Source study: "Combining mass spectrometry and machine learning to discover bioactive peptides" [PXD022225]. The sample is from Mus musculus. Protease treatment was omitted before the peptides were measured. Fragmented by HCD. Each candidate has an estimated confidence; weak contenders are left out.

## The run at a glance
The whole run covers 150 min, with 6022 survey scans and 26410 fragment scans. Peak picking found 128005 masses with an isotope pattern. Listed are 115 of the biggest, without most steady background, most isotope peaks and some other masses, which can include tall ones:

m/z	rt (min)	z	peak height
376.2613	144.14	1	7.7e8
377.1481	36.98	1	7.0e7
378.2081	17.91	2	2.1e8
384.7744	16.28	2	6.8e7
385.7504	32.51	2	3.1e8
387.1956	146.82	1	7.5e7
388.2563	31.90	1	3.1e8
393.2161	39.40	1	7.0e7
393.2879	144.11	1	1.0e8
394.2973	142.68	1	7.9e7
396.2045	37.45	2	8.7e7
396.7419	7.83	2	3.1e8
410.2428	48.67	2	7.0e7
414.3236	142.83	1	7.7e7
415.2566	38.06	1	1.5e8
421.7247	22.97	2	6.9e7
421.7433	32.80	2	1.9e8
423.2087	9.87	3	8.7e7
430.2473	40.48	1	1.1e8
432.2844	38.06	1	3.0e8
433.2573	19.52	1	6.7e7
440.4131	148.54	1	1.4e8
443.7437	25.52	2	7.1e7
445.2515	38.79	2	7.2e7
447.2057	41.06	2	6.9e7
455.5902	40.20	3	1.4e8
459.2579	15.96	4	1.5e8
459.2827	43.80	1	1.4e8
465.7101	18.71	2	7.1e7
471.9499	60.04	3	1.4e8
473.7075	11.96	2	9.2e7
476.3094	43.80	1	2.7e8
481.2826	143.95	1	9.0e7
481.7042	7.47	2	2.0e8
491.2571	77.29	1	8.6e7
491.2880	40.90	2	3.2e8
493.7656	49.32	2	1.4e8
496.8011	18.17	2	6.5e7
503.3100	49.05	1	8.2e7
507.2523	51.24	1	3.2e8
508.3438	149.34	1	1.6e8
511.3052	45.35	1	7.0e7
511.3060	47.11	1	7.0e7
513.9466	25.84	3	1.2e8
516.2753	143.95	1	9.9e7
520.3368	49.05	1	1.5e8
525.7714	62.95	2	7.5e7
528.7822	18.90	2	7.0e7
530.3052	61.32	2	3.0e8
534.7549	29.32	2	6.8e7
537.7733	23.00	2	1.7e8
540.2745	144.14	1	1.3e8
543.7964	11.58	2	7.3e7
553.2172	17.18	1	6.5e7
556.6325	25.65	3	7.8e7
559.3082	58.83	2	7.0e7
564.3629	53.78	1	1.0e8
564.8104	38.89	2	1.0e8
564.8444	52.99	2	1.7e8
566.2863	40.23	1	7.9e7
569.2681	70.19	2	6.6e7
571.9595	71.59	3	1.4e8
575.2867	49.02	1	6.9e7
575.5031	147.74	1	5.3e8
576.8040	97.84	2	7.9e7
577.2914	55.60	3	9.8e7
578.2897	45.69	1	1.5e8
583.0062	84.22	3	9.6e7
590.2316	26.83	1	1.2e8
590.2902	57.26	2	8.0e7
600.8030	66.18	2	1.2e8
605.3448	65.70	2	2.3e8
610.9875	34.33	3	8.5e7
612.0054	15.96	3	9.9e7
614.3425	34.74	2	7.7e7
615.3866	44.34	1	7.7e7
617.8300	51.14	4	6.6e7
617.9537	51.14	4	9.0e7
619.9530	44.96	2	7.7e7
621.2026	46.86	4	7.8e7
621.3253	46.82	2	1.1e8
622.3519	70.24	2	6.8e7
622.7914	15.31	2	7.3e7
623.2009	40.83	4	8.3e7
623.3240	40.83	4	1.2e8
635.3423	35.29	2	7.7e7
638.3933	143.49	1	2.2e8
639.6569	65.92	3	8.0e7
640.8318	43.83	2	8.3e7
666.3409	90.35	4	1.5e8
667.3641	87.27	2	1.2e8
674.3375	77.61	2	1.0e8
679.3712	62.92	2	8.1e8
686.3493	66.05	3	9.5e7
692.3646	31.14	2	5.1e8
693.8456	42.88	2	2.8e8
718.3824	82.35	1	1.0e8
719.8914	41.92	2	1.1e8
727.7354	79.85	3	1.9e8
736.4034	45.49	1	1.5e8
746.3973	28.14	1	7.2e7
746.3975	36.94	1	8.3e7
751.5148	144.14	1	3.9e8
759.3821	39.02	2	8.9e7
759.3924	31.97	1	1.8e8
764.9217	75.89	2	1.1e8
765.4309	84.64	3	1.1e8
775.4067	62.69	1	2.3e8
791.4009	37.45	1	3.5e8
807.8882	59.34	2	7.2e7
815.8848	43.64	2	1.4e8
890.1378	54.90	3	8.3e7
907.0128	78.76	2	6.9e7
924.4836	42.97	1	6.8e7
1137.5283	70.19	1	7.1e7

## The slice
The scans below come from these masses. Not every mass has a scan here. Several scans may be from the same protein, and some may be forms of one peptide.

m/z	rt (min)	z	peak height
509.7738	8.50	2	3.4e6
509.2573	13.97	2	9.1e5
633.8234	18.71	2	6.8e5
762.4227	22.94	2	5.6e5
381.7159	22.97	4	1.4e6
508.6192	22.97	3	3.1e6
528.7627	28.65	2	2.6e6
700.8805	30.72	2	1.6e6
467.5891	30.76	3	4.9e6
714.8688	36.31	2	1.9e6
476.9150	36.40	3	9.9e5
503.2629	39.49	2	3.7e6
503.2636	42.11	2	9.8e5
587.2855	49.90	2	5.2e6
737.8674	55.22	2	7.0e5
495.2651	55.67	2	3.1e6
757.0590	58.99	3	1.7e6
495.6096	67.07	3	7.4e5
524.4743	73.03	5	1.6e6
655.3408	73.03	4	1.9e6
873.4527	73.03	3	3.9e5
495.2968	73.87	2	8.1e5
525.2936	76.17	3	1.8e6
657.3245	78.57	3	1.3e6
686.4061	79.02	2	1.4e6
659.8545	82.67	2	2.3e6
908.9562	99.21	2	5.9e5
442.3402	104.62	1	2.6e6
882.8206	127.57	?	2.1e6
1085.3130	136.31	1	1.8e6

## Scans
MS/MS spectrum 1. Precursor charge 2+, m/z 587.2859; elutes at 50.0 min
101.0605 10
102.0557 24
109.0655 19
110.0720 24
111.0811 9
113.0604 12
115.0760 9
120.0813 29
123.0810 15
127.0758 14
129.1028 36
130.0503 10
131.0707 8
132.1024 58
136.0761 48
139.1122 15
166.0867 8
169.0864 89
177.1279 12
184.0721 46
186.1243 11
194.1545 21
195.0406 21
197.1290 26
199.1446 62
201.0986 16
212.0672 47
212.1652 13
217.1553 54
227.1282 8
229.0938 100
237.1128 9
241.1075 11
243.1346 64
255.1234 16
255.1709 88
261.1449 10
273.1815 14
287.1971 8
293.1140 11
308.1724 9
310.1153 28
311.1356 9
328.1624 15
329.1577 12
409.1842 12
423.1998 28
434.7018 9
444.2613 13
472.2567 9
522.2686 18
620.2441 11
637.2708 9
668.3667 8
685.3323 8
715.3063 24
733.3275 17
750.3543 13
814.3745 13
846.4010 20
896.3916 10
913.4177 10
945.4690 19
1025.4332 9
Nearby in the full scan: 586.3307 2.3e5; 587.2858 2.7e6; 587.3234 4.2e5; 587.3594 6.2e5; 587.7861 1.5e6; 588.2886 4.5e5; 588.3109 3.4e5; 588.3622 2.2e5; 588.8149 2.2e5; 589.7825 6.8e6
Peak labels:
229.0938	b2
243.1346	y2-H2O
132.1024	y1
136.0761	immonium Y
212.0672	b2-NH3
310.1153	internal DGH
423.1998	internal DGHL
102.0557	immonium E
110.0720	immonium H
846.4010	y7
945.4690	y8
733.3275	b7-NH3
201.0986	a2
328.1624	b3
750.3543	b7
409.1842	internal VDGH
620.2441	b6-NH3
261.1449	y2
913.4177	b8
896.3916	b8-NH3
308.1724	internal GHL
637.2708	b6
1025.4332	b9-NH3
311.1356	b3-NH3
Top hit: NNVDGHLYEL (secure)
Source protein: Ubiquitin carboxyl-terminal hydrolase isozyme L1 (Uchl1, Q9R0P9)

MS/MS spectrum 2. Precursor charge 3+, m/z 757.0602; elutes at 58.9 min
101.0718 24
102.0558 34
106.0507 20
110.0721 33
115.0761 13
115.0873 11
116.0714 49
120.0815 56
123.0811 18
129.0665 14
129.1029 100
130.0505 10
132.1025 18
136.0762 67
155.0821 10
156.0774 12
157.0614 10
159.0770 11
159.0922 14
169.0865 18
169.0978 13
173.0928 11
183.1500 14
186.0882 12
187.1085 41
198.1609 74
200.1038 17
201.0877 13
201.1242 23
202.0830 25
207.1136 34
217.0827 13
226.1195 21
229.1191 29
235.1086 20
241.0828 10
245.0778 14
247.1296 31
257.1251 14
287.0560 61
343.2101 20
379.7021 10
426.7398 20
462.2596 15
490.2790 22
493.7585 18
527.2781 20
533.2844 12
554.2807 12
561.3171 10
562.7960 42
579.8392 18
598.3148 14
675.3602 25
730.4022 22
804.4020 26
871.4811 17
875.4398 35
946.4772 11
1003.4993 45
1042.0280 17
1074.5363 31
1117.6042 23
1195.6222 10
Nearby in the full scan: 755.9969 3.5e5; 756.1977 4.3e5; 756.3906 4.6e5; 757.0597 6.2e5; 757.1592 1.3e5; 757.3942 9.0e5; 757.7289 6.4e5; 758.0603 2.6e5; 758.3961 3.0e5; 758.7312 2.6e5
Peak labels:
120.0815	immonium F
116.0714	y1
1003.4993	y10
562.7960	b12++
187.1085	y2
875.4398	y8
102.0558	immonium E
1074.5363	y11
804.4020	y7
202.0830	b2
675.3602	y6
490.2790	y4
527.2781	b11++
343.2101	y3
200.1038	internal AAG
1042.0280	b22++
598.3148	b13++
257.1251	internal AAN
169.0978	y2-H2O
554.2807	b12-NH3++
946.4772	y9
561.3171	y5
1195.6222	b13
Top hit: SNPAVRTAAANAAAGAAENAFRAP (secure)
Source protein: Secretory carrier-associated membrane protein 3 (Scamp3, O35609)

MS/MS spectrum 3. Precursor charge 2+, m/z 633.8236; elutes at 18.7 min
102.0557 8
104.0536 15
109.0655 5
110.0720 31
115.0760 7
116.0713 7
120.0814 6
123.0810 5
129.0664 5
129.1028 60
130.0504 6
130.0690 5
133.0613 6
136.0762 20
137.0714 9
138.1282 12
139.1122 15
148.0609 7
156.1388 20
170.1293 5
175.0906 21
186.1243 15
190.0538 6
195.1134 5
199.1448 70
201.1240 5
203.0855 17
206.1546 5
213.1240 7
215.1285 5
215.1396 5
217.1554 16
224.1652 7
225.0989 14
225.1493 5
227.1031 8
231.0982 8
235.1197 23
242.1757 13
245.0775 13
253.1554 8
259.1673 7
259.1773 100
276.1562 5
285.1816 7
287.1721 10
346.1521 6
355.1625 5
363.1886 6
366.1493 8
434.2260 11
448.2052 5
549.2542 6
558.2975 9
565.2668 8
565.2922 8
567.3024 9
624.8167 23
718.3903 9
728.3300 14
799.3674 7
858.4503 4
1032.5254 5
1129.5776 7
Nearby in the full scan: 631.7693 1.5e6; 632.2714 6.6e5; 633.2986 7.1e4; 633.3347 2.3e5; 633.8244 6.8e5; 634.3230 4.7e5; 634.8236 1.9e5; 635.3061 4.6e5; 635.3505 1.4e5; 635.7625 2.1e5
Peak labels:
110.0720	immonium H
624.8167	p-H2O++
235.1197	b2
245.0775	y2-H2O
567.3024	b10++
558.2975	b10-H2O++
718.3903	b6
102.0557	immonium E
565.2922	y10++
1129.5776	y10
549.2542	y5
346.1521	b3-H2O
1032.5254	y9
448.2052	y4
858.4503	b8-H2O
Top hit: HPEQLITGKED (secure)
Source protein: Tubulin alpha-1A chain (Tuba1a, P68369) (or a close relative)

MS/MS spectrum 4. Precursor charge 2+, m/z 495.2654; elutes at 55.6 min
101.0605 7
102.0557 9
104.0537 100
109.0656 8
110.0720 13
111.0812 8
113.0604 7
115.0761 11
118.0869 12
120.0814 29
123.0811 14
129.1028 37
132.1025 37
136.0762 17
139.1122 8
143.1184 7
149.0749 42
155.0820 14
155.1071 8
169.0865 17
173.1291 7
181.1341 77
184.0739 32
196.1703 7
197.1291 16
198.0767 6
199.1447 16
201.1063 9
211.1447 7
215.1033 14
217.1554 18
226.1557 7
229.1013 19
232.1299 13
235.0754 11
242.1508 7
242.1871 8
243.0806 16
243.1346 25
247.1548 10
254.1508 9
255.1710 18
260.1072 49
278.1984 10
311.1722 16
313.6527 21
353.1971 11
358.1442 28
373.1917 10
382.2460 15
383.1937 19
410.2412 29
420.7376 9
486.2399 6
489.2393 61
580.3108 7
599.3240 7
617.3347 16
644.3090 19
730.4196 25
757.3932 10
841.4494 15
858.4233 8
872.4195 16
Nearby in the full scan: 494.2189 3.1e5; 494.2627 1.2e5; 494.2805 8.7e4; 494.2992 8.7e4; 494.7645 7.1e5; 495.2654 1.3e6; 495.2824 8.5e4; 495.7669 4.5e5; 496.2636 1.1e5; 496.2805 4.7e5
Peak labels:
104.0537	immonium M
489.2393	y4
260.1072	b2
132.1025	y1
358.1442	internal PME
243.1346	y2-H2O
730.4196	y6
617.3347	y5
243.0806	b2-NH3
841.4494	y7-NH3
373.1917	b3
420.7376	y7-H2O++
102.0557	immonium E
858.4233	b7
599.3240	y5-H2O
486.2399	internal KPME
Top hit: MQLKPMEI (secure)
Source protein: Ubiquitin carboxyl-terminal hydrolase isozyme L1 (Uchl1, Q9R0P9)

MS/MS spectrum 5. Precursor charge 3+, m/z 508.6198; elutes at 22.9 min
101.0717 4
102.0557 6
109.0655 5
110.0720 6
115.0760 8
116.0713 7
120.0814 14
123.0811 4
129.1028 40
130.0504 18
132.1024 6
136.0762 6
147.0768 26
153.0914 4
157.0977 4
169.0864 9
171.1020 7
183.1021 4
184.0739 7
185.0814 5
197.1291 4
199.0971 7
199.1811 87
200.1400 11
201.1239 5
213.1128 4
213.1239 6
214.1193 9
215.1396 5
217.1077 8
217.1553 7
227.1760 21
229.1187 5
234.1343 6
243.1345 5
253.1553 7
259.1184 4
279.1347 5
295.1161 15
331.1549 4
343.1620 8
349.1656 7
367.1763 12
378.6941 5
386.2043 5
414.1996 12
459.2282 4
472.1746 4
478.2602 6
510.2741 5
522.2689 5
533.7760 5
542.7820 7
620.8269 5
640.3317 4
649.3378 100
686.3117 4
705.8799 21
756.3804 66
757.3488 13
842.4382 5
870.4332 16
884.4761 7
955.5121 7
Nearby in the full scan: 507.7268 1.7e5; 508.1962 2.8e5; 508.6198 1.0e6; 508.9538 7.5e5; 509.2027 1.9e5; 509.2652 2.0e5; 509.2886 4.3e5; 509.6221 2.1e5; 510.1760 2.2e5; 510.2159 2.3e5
Peak labels:
649.3378	y12++
199.1811	a2
756.3804	y6
129.1028	internal GV-CO
227.1760	b2
705.8799	y13++
200.1400	internal AK
214.1193	internal GGV
343.1620	internal GGVE
955.5121	y8
884.4761	y7
542.7820	y9++
136.0762	immonium Y
478.2602	y8++
110.0720	immonium H
102.0557	immonium E
279.1347	y2
620.8269	y11++
229.1187	internal VE
201.1239	internal VE-CO
522.2689	y4
378.6941	y6++
533.7760	y9-H2O++
640.3317	y12-H2O++
157.0977	internal GV
Top hit: IIGGVEAKPHSRPY (secure)
Source protein: Mast cell protease 2 (Mcpt2, P15119)

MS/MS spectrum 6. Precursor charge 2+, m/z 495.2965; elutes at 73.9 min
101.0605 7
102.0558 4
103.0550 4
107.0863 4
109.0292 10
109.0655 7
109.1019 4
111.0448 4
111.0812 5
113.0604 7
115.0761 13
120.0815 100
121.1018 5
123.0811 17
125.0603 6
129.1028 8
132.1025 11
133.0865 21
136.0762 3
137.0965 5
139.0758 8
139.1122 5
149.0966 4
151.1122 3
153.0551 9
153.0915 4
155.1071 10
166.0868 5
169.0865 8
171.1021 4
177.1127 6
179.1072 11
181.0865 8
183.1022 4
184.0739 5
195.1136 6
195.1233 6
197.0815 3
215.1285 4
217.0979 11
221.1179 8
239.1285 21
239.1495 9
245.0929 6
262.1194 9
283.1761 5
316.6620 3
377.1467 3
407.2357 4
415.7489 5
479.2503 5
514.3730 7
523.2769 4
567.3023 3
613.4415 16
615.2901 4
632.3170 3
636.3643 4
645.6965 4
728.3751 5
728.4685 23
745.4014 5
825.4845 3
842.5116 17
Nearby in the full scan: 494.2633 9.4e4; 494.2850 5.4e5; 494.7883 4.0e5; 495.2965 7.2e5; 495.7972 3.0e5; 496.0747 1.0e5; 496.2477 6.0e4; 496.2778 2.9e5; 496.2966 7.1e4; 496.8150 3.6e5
Peak labels:
120.0815	immonium F
728.4685	y6
842.5116	y7
613.4415	y5
132.1025	y1
262.1194	b2
514.3730	y4
245.0929	b2-NH3
728.3751	b6-NH3
745.4014	b6
615.2901	b5-NH3
632.3170	b5
825.4845	y7-NH3
377.1467	b3
316.6620	b5++
Top hit: FNDVRLLL (secure)
Source protein: F-actin-capping protein subunit alpha-2 (Capza2, P47754) (or a close relative)

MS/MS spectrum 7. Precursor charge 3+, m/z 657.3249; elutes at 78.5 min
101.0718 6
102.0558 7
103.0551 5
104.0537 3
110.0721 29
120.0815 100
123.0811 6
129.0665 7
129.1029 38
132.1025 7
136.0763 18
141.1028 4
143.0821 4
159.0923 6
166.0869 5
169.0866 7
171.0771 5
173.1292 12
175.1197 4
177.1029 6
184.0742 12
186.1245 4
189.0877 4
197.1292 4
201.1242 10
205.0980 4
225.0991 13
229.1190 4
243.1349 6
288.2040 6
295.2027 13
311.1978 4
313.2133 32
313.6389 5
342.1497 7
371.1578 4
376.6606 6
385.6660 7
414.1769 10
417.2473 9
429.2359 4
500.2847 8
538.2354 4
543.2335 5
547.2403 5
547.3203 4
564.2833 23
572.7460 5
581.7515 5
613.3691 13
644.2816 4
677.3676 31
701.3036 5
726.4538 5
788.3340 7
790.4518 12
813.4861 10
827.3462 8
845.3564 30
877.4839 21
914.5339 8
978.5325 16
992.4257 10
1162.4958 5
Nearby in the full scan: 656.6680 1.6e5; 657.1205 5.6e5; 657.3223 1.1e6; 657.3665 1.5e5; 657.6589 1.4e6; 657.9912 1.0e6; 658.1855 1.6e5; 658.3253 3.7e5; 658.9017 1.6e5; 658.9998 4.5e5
Peak labels:
120.0815	immonium F
677.3676	y5
845.3564	b10
110.0721	immonium H
564.2833	y4
877.4839	y7
978.5325	y8
613.3691	y5-CH4SO
225.0991	b2
790.4518	y6
173.1292	internal SL-CO
201.1242	internal SL
414.1769	b10-H2O++
992.4257	b11
813.4861	y7-CH4SO
417.2473	y3
914.5339	y8-CH4SO
827.3462	b10-H2O
500.2847	y4-CH4SO
385.6660	b9-H2O++
132.1025	y1
788.3340	b9
102.0558	immonium E
342.1497	b8-H2O++
177.1029	internal FG-CO
288.2040	y2
701.3036	b8
313.6389	b7-H2O++
726.4538	y6-CH4SO
171.0771	internal TS-H2O
547.2403	b12++
1162.4958	b13-H2O
543.2335	b6
581.7515	b13-H2O++
189.0877	internal TS
644.2816	b7
205.0980	internal FG
538.2354	b12-H2O++
104.0537	immonium M
Top hit: HSFGGGTGSGFTSLLM[+15.9949]ERL (secure)
Source protein: Tubulin alpha-1A chain (Tuba1a, P68369) (or a close relative)

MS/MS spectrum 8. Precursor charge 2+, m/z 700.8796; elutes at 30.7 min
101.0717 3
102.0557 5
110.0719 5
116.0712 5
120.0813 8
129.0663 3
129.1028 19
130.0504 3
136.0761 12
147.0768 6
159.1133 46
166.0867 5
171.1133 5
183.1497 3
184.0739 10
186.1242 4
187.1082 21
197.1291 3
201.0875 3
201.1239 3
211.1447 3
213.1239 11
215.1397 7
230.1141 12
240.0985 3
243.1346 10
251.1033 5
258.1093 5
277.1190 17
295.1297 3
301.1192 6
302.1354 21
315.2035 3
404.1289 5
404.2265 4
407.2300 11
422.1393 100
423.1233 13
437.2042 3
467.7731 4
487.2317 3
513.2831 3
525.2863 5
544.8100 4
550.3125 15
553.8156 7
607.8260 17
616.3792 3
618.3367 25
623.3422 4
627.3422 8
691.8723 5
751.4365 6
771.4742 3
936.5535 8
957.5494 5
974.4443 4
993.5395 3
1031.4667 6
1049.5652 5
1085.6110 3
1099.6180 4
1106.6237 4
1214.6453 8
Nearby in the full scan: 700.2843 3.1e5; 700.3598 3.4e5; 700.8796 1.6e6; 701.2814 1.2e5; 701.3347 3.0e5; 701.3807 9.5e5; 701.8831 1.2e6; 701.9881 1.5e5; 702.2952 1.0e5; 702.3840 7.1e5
Peak labels:
159.1133	a2
618.3367	b11++
187.1082	b2
302.1354	b3
607.8260	y10++
277.1190	y2-H2O
550.3125	y9++
136.0761	immonium Y
243.1346	internal LE
120.0813	immonium F
1214.6453	y10
936.5535	y8
215.1397	internal LE-CO
553.8156	b10++
751.4365	y6
691.8723	p-H2O++
166.0867	y1
102.0557	immonium E
1106.6237	b10
186.1242	internal GK
544.8100	b10-H2O++
623.3422	y5
1099.6180	y9
295.1297	y2
993.5395	b9
Top hit: SVDYGKKSKLEF (secure)
Source protein: Tubulin alpha-1A chain (Tuba1a, P68369) (or a close relative)

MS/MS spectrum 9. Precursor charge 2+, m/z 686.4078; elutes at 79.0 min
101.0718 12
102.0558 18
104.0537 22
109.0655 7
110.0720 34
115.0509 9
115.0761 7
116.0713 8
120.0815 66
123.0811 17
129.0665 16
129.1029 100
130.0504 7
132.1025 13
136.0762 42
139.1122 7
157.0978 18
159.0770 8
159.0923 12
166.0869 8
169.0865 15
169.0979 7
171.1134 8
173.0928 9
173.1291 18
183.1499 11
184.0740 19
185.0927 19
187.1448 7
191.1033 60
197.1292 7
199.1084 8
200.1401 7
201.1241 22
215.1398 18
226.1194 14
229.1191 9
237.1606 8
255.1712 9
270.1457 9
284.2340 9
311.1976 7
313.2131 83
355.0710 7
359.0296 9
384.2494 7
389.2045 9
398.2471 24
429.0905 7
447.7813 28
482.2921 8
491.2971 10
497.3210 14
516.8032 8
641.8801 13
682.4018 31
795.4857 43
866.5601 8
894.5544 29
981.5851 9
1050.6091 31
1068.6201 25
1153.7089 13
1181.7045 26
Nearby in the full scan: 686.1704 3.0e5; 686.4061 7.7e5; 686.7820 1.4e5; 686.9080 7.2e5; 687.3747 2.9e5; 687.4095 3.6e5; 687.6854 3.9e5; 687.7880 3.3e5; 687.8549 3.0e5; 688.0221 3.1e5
Peak labels:
191.1033	y2
795.4857	b7
682.4018	b6
1050.6091	b10-H2O
894.5544	b8
447.7813	b8++
1181.7045	b11
1068.6201	b10
398.2471	b7++
497.3210	b4
1153.7089	a11
641.8801	b12++
101.0718	immonium Q
491.2971	b9++
981.5851	b9
389.2045	internal SSIT
173.0928	y2-H2O
482.2921	b9-H2O++
866.5601	a8
Top hit: NRLIGQIVSSITA (secure)
Source protein: Tubulin alpha-1A chain (Tuba1a, P68369) (or a close relative)

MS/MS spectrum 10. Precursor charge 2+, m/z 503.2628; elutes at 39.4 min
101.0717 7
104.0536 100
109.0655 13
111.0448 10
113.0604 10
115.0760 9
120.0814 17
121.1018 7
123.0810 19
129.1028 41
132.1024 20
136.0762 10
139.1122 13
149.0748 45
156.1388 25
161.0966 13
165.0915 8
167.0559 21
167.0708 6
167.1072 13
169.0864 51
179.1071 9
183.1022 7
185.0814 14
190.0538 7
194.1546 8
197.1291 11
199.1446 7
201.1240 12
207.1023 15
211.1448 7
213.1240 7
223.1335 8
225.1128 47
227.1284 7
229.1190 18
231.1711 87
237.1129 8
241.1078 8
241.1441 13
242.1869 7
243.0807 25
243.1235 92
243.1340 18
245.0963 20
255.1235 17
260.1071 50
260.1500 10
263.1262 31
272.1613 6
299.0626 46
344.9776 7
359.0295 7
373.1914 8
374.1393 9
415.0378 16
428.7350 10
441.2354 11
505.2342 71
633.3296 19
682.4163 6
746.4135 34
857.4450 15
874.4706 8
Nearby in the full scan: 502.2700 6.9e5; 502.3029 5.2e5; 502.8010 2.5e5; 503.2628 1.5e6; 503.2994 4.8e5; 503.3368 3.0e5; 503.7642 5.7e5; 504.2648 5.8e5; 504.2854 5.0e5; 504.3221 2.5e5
Compared with scan 4, this peptide measures about 15.99 Da heavier. Shared peaks include scan 4's b2, b3 and y1. Shifted by that mass: scan 4's y4 to 505.2342, y5 to 633.3296, y6 to 746.4135.
Peak labels:
104.0536	immonium M
505.2342	y4
260.1071	b2
746.4135	y6
243.0807	b2-NH3
132.1024	y1
633.3296	y5
243.1340	y2-H2O
857.4450	y7-NH3
441.2354	y4-CH4SO
428.7350	y7-H2O++
374.1393	internal PM[+15.9949]E
874.4706	y7
373.1914	b3
101.0717	immonium Q
682.4163	y6-CH4SO
Top hit: MQLKPM[+15.9949]EI (secure)
Source protein: Ubiquitin carboxyl-terminal hydrolase isozyme L1 (Uchl1, Q9R0P9)

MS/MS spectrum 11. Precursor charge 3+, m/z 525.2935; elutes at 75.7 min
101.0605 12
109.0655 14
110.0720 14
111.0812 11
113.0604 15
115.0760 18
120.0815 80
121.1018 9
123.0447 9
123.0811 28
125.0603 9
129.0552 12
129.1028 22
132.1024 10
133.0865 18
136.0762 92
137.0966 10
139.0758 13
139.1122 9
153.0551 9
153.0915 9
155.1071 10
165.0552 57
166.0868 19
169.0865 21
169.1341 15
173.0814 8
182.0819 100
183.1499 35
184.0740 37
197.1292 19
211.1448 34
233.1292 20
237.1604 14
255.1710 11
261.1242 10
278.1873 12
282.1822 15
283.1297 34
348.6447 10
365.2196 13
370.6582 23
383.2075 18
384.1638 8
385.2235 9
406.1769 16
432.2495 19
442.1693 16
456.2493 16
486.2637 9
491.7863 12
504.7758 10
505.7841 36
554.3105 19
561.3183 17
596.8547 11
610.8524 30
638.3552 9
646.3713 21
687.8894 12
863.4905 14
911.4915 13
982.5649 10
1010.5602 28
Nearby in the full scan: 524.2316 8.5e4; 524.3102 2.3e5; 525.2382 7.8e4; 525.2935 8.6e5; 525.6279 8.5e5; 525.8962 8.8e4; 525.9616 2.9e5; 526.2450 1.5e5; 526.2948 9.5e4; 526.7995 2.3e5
Peak labels:
182.0819	y1
136.0762	immonium Y
120.0815	immonium F
505.7841	b8++
183.1499	internal PL-CO
283.1297	y2
211.1448	internal PL
610.8524	b10++
1010.5602	b8
646.3713	b11++
233.1292	internal PY-CO
554.3105	b9++
432.2495	b7++
197.1292	b2
282.1822	internal PLA
169.1341	a2
863.4905	b7
110.0720	immonium H
687.8894	b12-H2O++
261.1242	internal PY
982.5649	a8
Top hit: VPYPRIHFPLATY (secure)
Source protein: Tubulin alpha-1A chain (Tuba1a, P68369) (or a close relative)

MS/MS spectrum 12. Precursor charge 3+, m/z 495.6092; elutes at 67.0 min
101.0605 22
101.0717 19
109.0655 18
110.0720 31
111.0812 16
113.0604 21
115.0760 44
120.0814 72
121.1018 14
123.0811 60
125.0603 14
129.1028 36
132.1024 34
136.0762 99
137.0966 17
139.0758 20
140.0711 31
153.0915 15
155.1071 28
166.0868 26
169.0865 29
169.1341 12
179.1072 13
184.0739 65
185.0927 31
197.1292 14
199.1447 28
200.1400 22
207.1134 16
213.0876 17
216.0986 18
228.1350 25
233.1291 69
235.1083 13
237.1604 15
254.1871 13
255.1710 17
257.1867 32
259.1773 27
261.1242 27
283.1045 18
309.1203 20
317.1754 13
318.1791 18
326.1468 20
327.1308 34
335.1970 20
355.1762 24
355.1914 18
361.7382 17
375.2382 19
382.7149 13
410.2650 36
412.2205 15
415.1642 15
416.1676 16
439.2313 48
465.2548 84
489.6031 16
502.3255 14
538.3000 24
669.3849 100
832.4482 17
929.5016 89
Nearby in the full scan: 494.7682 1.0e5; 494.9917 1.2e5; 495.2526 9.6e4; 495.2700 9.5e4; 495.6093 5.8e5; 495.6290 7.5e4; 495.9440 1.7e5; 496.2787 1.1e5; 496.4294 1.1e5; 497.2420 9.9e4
Peak labels:
669.3849	y5
136.0762	immonium Y
929.5016	y7
465.2548	y7++
120.0814	immonium F
439.2313	b4-H2O
327.1308	b3-NH3
110.0720	immonium H
166.0868	y1
538.3000	b5-H2O
326.1468	b3-H2O
335.1970	y5++
101.0717	a1
832.4482	y6
213.0876	b2-NH3
489.6031	p-H2O+++
Top hit: QTNLVPYPRIHF (probable)
Source protein: Tubulin alpha-1A chain (Tuba1a, P68369) (or a close relative)

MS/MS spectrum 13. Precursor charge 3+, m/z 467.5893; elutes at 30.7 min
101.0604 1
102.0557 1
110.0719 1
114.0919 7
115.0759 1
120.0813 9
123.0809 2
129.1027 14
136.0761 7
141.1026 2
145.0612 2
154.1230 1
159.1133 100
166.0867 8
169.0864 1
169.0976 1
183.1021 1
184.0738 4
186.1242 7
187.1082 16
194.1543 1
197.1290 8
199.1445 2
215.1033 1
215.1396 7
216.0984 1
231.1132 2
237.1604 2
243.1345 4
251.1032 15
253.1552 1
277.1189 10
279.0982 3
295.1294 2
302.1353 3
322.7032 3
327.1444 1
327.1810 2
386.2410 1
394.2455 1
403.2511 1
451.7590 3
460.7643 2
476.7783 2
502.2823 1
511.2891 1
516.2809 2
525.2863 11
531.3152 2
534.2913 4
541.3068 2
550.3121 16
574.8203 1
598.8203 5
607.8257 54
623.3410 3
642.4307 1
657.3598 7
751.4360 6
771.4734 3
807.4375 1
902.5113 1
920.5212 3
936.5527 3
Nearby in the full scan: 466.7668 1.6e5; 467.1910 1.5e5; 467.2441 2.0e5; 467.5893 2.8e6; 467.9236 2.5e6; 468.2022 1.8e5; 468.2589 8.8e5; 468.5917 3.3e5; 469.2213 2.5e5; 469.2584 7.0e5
Same neutral mass as scan 8, at another charge and at about the same time. Recurring here: scan 8's b3, y1, y2, y5, y6, y8, y9++ and y10++.
Peak labels:
159.1133	a2
607.8257	y10++
550.3121	y9++
187.1082	b2
251.1032	internal DY-CO
277.1189	y2-H2O
120.0813	immonium F
166.0867	y1
215.1396	internal LE-CO
186.1242	internal GK
657.3598	y11++
136.0761	immonium Y
751.4360	y6
598.8203	y10-H2O++
243.1345	internal LE
936.5527	y8
623.3410	y5
302.1353	b3
279.0982	internal DY
541.3068	y9-H2O++
295.1294	y2
169.0976	b2-H2O
215.1033	internal VD
102.0557	immonium E
Top hit: SVDYGKKSKLEF (secure)
Source protein: Tubulin alpha-1A chain (Tuba1a, P68369) (or a close relative)

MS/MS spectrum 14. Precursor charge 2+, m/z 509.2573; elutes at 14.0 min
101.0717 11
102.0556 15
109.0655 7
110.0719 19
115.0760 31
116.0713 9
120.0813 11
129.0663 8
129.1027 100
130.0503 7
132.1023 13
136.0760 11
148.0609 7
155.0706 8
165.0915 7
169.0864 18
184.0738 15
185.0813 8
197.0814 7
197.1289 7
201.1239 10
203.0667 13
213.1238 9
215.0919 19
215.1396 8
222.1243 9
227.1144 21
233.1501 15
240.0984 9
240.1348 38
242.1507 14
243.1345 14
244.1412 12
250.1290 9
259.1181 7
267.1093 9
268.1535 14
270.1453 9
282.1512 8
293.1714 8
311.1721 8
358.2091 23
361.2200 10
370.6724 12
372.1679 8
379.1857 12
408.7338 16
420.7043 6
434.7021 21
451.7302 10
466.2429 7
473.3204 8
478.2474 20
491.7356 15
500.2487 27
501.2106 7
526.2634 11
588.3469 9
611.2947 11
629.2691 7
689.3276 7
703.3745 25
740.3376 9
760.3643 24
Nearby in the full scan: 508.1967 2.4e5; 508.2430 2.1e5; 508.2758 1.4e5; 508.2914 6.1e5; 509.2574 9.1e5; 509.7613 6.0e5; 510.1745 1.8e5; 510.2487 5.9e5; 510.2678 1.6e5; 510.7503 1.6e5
Peak labels:
240.1348	b2-H2O
500.2487	p-H2O++
760.3643	y6
434.7021	b7-H2O++
110.0719	immonium H
102.0556	a1
243.1345	y2-NH3
242.1507	y2-H2O
132.1023	y1
370.6724	b6-H2O++
101.0717	immonium Q
611.2947	b5-H2O
526.2634	y4
136.0760	immonium Y
740.3376	b6-H2O
372.1679	y6-NH3++
311.1721	b3-H2O
501.2106	internal AYHE
689.3276	y5
Top hit: EKAYHEQL (secure)
Source protein: Tubulin alpha-1A chain (Tuba1a, P68369) (or a close relative)

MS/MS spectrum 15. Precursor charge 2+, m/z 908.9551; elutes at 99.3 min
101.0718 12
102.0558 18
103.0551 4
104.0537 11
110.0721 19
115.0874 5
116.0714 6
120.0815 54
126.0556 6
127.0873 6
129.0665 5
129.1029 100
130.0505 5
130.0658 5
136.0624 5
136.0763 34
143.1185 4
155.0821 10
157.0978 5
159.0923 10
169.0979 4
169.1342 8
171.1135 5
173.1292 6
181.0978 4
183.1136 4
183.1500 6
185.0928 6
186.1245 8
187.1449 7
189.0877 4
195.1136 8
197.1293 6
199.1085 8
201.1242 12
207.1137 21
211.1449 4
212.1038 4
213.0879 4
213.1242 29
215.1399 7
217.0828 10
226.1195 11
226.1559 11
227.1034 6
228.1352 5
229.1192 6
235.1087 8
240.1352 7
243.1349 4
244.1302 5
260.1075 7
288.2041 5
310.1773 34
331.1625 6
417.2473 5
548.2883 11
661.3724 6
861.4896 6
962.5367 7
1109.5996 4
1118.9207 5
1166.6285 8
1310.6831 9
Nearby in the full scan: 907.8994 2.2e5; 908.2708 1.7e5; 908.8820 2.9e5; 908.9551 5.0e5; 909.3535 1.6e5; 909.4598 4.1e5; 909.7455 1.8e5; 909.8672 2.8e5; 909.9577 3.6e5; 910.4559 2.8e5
Peak labels:
120.0815	immonium F
207.1137	a2
102.0558	immonium E
104.0537	immonium M
548.2883	y4
1310.6831	y12
1166.6285	y10
235.1087	b2
962.5367	y8
661.3724	y5
861.4896	y7
288.2041	y2
417.2473	y3
1109.5996	y9
Top hit: SFGGGTGSGFTSLLMERL (secure)
Source protein: Tubulin alpha-1A chain (Tuba1a, P68369) (or a close relative)

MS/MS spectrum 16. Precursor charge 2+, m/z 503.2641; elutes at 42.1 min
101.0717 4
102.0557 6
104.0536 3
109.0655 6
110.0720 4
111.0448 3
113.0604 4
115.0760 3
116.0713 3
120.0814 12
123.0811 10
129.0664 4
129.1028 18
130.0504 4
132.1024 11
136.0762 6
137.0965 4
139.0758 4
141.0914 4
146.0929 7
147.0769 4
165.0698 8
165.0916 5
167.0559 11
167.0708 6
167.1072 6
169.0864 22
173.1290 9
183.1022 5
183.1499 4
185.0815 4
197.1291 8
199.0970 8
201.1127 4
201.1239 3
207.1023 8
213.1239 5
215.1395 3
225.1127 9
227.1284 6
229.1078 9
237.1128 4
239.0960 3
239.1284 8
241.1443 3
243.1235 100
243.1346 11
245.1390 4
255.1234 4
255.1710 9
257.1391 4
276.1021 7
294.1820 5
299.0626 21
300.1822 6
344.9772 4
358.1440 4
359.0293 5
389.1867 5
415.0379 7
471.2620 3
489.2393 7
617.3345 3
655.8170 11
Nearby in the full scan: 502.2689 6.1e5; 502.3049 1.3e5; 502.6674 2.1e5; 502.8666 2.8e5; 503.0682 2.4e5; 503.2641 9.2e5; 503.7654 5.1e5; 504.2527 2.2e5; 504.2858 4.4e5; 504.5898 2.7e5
Against scan 4, this peptide measures about 16.00 Da heavier. The peaks in common include scan 4's y1, y4 and y5. Shifted by that mass: that scan's b2 to 276.1021, b3 to 389.1867.
Peak labels:
243.1346	y2-H2O
132.1024	y1
489.2393	y4
276.1021	b2
102.0557	immonium E
389.1867	b3
101.0717	immonium Q
104.0536	immonium M
617.3345	y5
471.2620	p-CH4SO++
Top hit: M[+15.9949]QLKPMEI (probable)
Source protein: Ubiquitin carboxyl-terminal hydrolase isozyme L1 (Uchl1, Q9R0P9)

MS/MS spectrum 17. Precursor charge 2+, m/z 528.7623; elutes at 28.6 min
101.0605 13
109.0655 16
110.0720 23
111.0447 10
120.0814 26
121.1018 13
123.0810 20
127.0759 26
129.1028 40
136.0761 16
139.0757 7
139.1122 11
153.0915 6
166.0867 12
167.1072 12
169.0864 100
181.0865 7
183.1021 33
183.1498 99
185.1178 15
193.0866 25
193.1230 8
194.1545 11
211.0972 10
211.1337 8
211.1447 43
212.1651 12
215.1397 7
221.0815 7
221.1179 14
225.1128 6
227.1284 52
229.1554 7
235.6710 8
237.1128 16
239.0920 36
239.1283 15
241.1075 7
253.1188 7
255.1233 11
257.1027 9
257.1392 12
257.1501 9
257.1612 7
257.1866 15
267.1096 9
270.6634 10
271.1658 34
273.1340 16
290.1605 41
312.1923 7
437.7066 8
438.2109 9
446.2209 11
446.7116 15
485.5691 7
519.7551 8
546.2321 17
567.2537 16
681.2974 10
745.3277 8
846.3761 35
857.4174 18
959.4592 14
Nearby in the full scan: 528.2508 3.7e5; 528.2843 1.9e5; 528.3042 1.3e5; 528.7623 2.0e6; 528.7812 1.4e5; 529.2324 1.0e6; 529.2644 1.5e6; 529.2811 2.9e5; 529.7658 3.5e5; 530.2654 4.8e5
Peak labels:
183.1498	a2
211.1447	b2
846.3761	y7
120.0814	immonium F
110.0720	immonium H
546.2321	y4
959.4592	y8
166.0867	y1
446.2209	b8++
438.2109	internal TAQH
437.7066	b8-NH3++
745.3277	y6
519.7551	p-H2O++
312.1923	b3
Top hit: PLTAQHENF (secure)
Source protein: Ubiquitin carboxyl-terminal hydrolase isozyme L1 (Uchl1, Q9R0P9)

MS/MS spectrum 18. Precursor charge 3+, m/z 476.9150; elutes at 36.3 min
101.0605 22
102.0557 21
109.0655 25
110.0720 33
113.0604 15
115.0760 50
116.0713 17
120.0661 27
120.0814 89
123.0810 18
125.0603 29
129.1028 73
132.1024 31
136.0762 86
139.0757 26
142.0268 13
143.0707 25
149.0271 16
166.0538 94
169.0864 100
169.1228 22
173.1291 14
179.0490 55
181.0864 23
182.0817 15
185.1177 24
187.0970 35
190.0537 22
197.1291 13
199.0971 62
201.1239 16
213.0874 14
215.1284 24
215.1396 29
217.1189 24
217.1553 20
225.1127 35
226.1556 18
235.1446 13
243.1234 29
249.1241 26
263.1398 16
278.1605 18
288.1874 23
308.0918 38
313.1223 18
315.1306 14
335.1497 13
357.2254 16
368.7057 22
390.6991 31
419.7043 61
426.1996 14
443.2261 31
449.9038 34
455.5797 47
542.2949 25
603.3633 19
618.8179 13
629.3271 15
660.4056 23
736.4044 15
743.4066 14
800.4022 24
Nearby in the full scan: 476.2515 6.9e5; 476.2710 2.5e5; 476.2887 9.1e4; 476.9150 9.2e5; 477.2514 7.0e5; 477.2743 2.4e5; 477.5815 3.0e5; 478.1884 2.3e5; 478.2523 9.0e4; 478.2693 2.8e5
Peak labels:
166.0538	y1
120.0814	immonium F
136.0762	immonium Y
455.5797	p-CH4SO+++
443.2261	b4
249.1241	y2-CH4SO
542.2949	b5
800.4022	y6
102.0557	immonium E
313.1223	y2
263.1398	b5-NH3++
736.4044	y6-CH4SO
629.3271	b6
426.1996	b4-NH3
315.1306	internal GQE
Top hit: KGQEVSPKVYFM[+15.9949] (probable)
Source protein: Ubiquitin carboxyl-terminal hydrolase isozyme L1 (Uchl1, Q9R0P9)

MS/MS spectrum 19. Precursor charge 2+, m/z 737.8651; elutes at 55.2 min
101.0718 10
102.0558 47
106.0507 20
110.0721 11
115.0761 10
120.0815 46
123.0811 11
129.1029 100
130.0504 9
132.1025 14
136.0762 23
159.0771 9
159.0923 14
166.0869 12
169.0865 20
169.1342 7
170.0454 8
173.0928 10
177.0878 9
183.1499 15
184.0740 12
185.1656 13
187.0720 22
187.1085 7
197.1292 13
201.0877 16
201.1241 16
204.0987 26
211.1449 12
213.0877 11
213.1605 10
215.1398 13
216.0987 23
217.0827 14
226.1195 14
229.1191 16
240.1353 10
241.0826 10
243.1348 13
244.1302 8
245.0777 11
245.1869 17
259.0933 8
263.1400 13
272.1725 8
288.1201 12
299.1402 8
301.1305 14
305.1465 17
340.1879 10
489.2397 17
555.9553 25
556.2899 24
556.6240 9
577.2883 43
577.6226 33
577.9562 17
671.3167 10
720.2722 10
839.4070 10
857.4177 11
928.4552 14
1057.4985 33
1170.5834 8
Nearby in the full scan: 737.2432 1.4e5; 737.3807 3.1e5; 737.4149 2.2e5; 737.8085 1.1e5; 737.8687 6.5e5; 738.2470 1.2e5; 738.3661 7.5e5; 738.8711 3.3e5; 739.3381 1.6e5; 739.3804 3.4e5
Peak labels:
102.0558	immonium E
1057.4985	b9
204.0987	y2
136.0762	immonium Y
187.0720	y2-NH3
305.1465	y3
301.1305	b2
928.4552	b8
288.1201	y3-NH3
110.0721	immonium H
857.4177	b7
101.0718	immonium Q
839.4070	b7-H2O
671.3167	b5
1170.5834	b10
Top hit: YHEQLSVAEITNA (secure)
Source protein: Tubulin alpha-1A chain (Tuba1a, P68369) (or a close relative)

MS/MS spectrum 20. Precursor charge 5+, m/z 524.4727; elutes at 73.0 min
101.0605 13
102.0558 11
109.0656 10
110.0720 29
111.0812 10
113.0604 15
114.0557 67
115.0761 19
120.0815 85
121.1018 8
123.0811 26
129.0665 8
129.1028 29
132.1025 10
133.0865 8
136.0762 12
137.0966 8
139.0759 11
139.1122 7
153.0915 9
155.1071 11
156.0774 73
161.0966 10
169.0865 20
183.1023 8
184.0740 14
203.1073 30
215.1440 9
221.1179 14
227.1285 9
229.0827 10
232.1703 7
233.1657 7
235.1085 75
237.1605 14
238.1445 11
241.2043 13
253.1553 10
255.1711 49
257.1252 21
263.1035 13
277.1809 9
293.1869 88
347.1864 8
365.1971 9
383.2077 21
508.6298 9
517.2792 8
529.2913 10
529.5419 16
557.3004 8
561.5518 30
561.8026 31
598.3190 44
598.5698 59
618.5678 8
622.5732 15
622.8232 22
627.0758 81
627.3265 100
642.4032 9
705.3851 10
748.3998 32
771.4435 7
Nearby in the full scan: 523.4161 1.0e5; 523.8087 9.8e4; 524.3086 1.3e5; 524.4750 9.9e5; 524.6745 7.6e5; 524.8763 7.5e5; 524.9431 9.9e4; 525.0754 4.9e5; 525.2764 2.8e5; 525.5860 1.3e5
Peak labels:
120.0815	immonium F
156.0774	y1
114.0557	b1
748.3998	y19+++
110.0720	immonium H
257.1252	y2
102.0558	immonium E
705.3851	y18+++
229.0827	b2
642.4032	y11++
517.2792	y4
129.0665	y2++
771.4435	y13++
Top hit: [+42.0106]-ADFEDRVSDEEKVRIAAKFITH (probable)
Source protein: F-actin-capping protein subunit alpha-1 (Capza1, P47753)

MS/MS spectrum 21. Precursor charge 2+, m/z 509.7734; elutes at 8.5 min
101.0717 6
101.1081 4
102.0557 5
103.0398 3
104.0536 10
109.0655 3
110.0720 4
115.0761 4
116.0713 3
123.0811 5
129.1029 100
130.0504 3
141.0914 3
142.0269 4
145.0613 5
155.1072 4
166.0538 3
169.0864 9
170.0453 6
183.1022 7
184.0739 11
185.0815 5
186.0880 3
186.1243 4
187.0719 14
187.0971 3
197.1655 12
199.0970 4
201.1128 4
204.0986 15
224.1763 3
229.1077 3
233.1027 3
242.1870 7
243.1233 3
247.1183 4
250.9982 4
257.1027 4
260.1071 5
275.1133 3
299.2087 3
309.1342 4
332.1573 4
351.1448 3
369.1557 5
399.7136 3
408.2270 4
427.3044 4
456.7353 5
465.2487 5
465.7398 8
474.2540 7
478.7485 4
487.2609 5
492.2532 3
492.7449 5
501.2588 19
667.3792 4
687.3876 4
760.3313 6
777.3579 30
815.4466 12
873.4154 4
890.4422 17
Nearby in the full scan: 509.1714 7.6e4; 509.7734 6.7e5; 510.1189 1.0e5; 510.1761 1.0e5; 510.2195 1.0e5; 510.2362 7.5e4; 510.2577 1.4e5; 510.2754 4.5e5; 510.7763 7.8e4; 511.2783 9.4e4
Peak labels:
777.3579	y7
501.2588	p-NH3++
890.4422	y8
204.0986	y2
187.0719	y2-NH3
815.4466	b7
104.0536	immonium M
242.1870	b2
101.0717	immonium Q
760.3313	y7-NH3
456.7353	b8-NH3++
102.0557	immonium E
465.2487	b8++
687.3876	b6
101.1081	a1
427.3044	b4
332.1573	y3
408.2270	b7++
873.4154	y8-NH3
399.7136	b7-NH3++
186.0880	y2-H2O
299.2087	b3
224.1763	b2-H2O
Top hit: KIGKEMQNA (secure)
Source protein: F-actin-capping protein subunit alpha-2 (Capza2, P47754) (or a close relative)

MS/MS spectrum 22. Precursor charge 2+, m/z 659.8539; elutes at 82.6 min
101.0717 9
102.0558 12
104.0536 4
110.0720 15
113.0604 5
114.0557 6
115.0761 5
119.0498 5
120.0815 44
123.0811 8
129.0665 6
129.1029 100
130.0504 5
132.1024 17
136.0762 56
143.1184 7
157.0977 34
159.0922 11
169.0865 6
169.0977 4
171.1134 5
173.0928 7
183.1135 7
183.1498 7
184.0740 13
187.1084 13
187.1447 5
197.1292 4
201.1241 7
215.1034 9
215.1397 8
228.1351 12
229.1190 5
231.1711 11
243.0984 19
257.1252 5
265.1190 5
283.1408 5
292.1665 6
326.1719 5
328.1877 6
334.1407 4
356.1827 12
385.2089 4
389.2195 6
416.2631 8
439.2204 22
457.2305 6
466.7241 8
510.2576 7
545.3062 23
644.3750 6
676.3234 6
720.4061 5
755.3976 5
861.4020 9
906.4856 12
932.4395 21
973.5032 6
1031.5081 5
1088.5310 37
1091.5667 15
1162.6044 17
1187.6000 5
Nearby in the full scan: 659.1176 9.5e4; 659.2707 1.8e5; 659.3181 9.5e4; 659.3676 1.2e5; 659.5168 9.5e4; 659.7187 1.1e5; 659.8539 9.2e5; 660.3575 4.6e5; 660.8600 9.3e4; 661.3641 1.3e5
Peak labels:
129.1029	a2
120.0815	immonium F
1088.5310	b10
157.0977	b2
132.1024	y1
1162.6044	y10
1091.5667	y9
187.1084	internal DV-CO
228.1351	b3
906.4856	y7
159.0922	immonium W
231.1711	y2
101.0717	immonium Q
215.1034	internal DV
143.1184	internal VA-CO
328.1877	y3-H2O
973.5032	b9
129.0665	internal AG
257.1252	internal AGQ
720.4061	y6
1187.6000	b11
171.1134	internal VA
755.3976	b7
334.1407	internal FAD
Top hit: GVAGQWRFADVL (secure)
Source protein: Ubiquitin carboxyl-terminal hydrolase isozyme L1 (Uchl1, Q9R0P9)

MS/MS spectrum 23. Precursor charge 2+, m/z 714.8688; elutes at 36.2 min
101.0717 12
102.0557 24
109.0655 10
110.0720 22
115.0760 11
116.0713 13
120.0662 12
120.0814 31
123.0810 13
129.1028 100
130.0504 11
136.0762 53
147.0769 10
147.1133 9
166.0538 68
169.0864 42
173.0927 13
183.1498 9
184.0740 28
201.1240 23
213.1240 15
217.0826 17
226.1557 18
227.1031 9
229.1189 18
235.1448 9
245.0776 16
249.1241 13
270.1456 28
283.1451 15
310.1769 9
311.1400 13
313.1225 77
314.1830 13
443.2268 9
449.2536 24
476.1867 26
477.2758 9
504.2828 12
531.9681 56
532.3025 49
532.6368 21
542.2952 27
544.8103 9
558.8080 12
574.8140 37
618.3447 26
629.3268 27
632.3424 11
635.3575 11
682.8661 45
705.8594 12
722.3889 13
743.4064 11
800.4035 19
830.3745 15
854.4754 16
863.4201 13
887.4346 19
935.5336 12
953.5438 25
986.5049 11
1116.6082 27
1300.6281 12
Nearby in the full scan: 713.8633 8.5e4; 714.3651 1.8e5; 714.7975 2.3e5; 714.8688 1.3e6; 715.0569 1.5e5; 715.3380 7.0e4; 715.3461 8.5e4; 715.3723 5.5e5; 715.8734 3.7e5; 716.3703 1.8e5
The same neutral mass as scan 18, in a different charge state and at about the same time. Recurring here: scan 18's b4, b5, b6, y1, y2 and y6.
Peak labels:
313.1225	y2
166.0538	y1
136.0762	immonium Y
682.8661	p-CH4SO++
120.0814	immonium F
542.2952	b5
629.3268	b6
1116.6082	b10
476.1867	y3
953.5438	b9
102.0557	immonium E
887.4346	y7
800.4035	y6
854.4754	b8
249.1241	y2-CH4SO
314.1830	b3
705.8594	p-H2O++
1300.6281	y11
935.5336	b9-H2O
101.0717	immonium Q
558.8080	b10++
635.3575	internal PKVYF
986.5049	y8
632.3424	b11++
477.2758	b9++
443.2268	b4
Top hit: KGQEVSPKVYFM[+15.9949] (secure)
Source protein: Ubiquitin carboxyl-terminal hydrolase isozyme L1 (Uchl1, Q9R0P9)

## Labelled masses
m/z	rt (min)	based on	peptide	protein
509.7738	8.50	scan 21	KIGKEMQNA	Capza2 (or a close relative)
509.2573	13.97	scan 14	EKAYHEQL	Tuba1a (or a close relative)
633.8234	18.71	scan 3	HPEQLITGKED	Tuba1a (or a close relative)
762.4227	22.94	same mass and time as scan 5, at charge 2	IIGGVEAKPHSRPY	Mcpt2
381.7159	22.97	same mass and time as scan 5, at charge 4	IIGGVEAKPHSRPY	Mcpt2
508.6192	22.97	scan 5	IIGGVEAKPHSRPY	Mcpt2
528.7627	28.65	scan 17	PLTAQHENF	Uchl1
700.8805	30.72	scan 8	SVDYGKKSKLEF	Tuba1a (or a close relative)
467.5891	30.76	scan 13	SVDYGKKSKLEF	Tuba1a (or a close relative)
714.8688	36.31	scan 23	KGQEVSPKVYFM[+15.9949]	Uchl1
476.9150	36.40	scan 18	KGQEVSPKVYFM[+15.9949]	Uchl1
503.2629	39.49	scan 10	MQLKPM[+15.9949]EI	Uchl1
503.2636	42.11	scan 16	M[+15.9949]QLKPMEI	Uchl1
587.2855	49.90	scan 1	NNVDGHLYEL	Uchl1
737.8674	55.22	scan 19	YHEQLSVAEITNA	Tuba1a (or a close relative)
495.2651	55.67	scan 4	MQLKPMEI	Uchl1
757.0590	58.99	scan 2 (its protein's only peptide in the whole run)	SNPAVRTAAANAAAGAAENAFRAP	Scamp3 (rests on one peptide)
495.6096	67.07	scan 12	QTNLVPYPRIHF	Tuba1a (or a close relative)
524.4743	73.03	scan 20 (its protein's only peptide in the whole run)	[+42.0106]-ADFEDRVSDEEKVRIAAKFITH	Capza1 (rests on one peptide)
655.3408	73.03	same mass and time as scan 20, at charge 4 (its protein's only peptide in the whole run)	[+42.0106]-ADFEDRVSDEEKVRIAAKFITH	Capza1 (rests on one peptide)
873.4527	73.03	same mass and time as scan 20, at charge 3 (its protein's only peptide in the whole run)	[+42.0106]-ADFEDRVSDEEKVRIAAKFITH	Capza1 (rests on one peptide)
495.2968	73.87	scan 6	FNDVRLLL	Capza2 (or a close relative)
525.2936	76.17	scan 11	VPYPRIHFPLATY	Tuba1a (or a close relative)
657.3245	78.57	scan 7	HSFGGGTGSGFTSLLM[+15.9949]ERL	Tuba1a (or a close relative)
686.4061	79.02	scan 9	NRLIGQIVSSITA	Tuba1a (or a close relative)
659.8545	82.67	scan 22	GVAGQWRFADVL	Uchl1
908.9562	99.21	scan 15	SFGGGTGSGFTSLLMERL	Tuba1a (or a close relative)
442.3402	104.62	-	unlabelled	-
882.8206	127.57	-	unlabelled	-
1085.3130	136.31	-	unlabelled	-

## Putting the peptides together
- Scans 1, 4, 10, 16, 17, 18, 22 and 23: 5 peptides of Ubiquitin carboxyl-terminal hydrolase isozyme L1 (Uchl1, Q9R0P9). These scans cover residues 1-8, 21-32, 54-62, 71-82 and 166-175 of its 223 residues.
- Scans 3, 7, 8, 9, 11, 12, 13, 14, 15 and 19: 9 peptides of Tubulin alpha-1A chain (Tuba1a, P68369). These scans cover residues 88-98, 139-169, 228-240, 256-272 and 279-294 of its 451 residues. Each could also come from a close relative.
- Scans 6 and 21: 2 peptides of F-actin-capping protein subunit alpha-2 (Capza2, P47754). These scans cover residues 33-40 and 278-286 of its 286 residues. Each could also come from a close relative.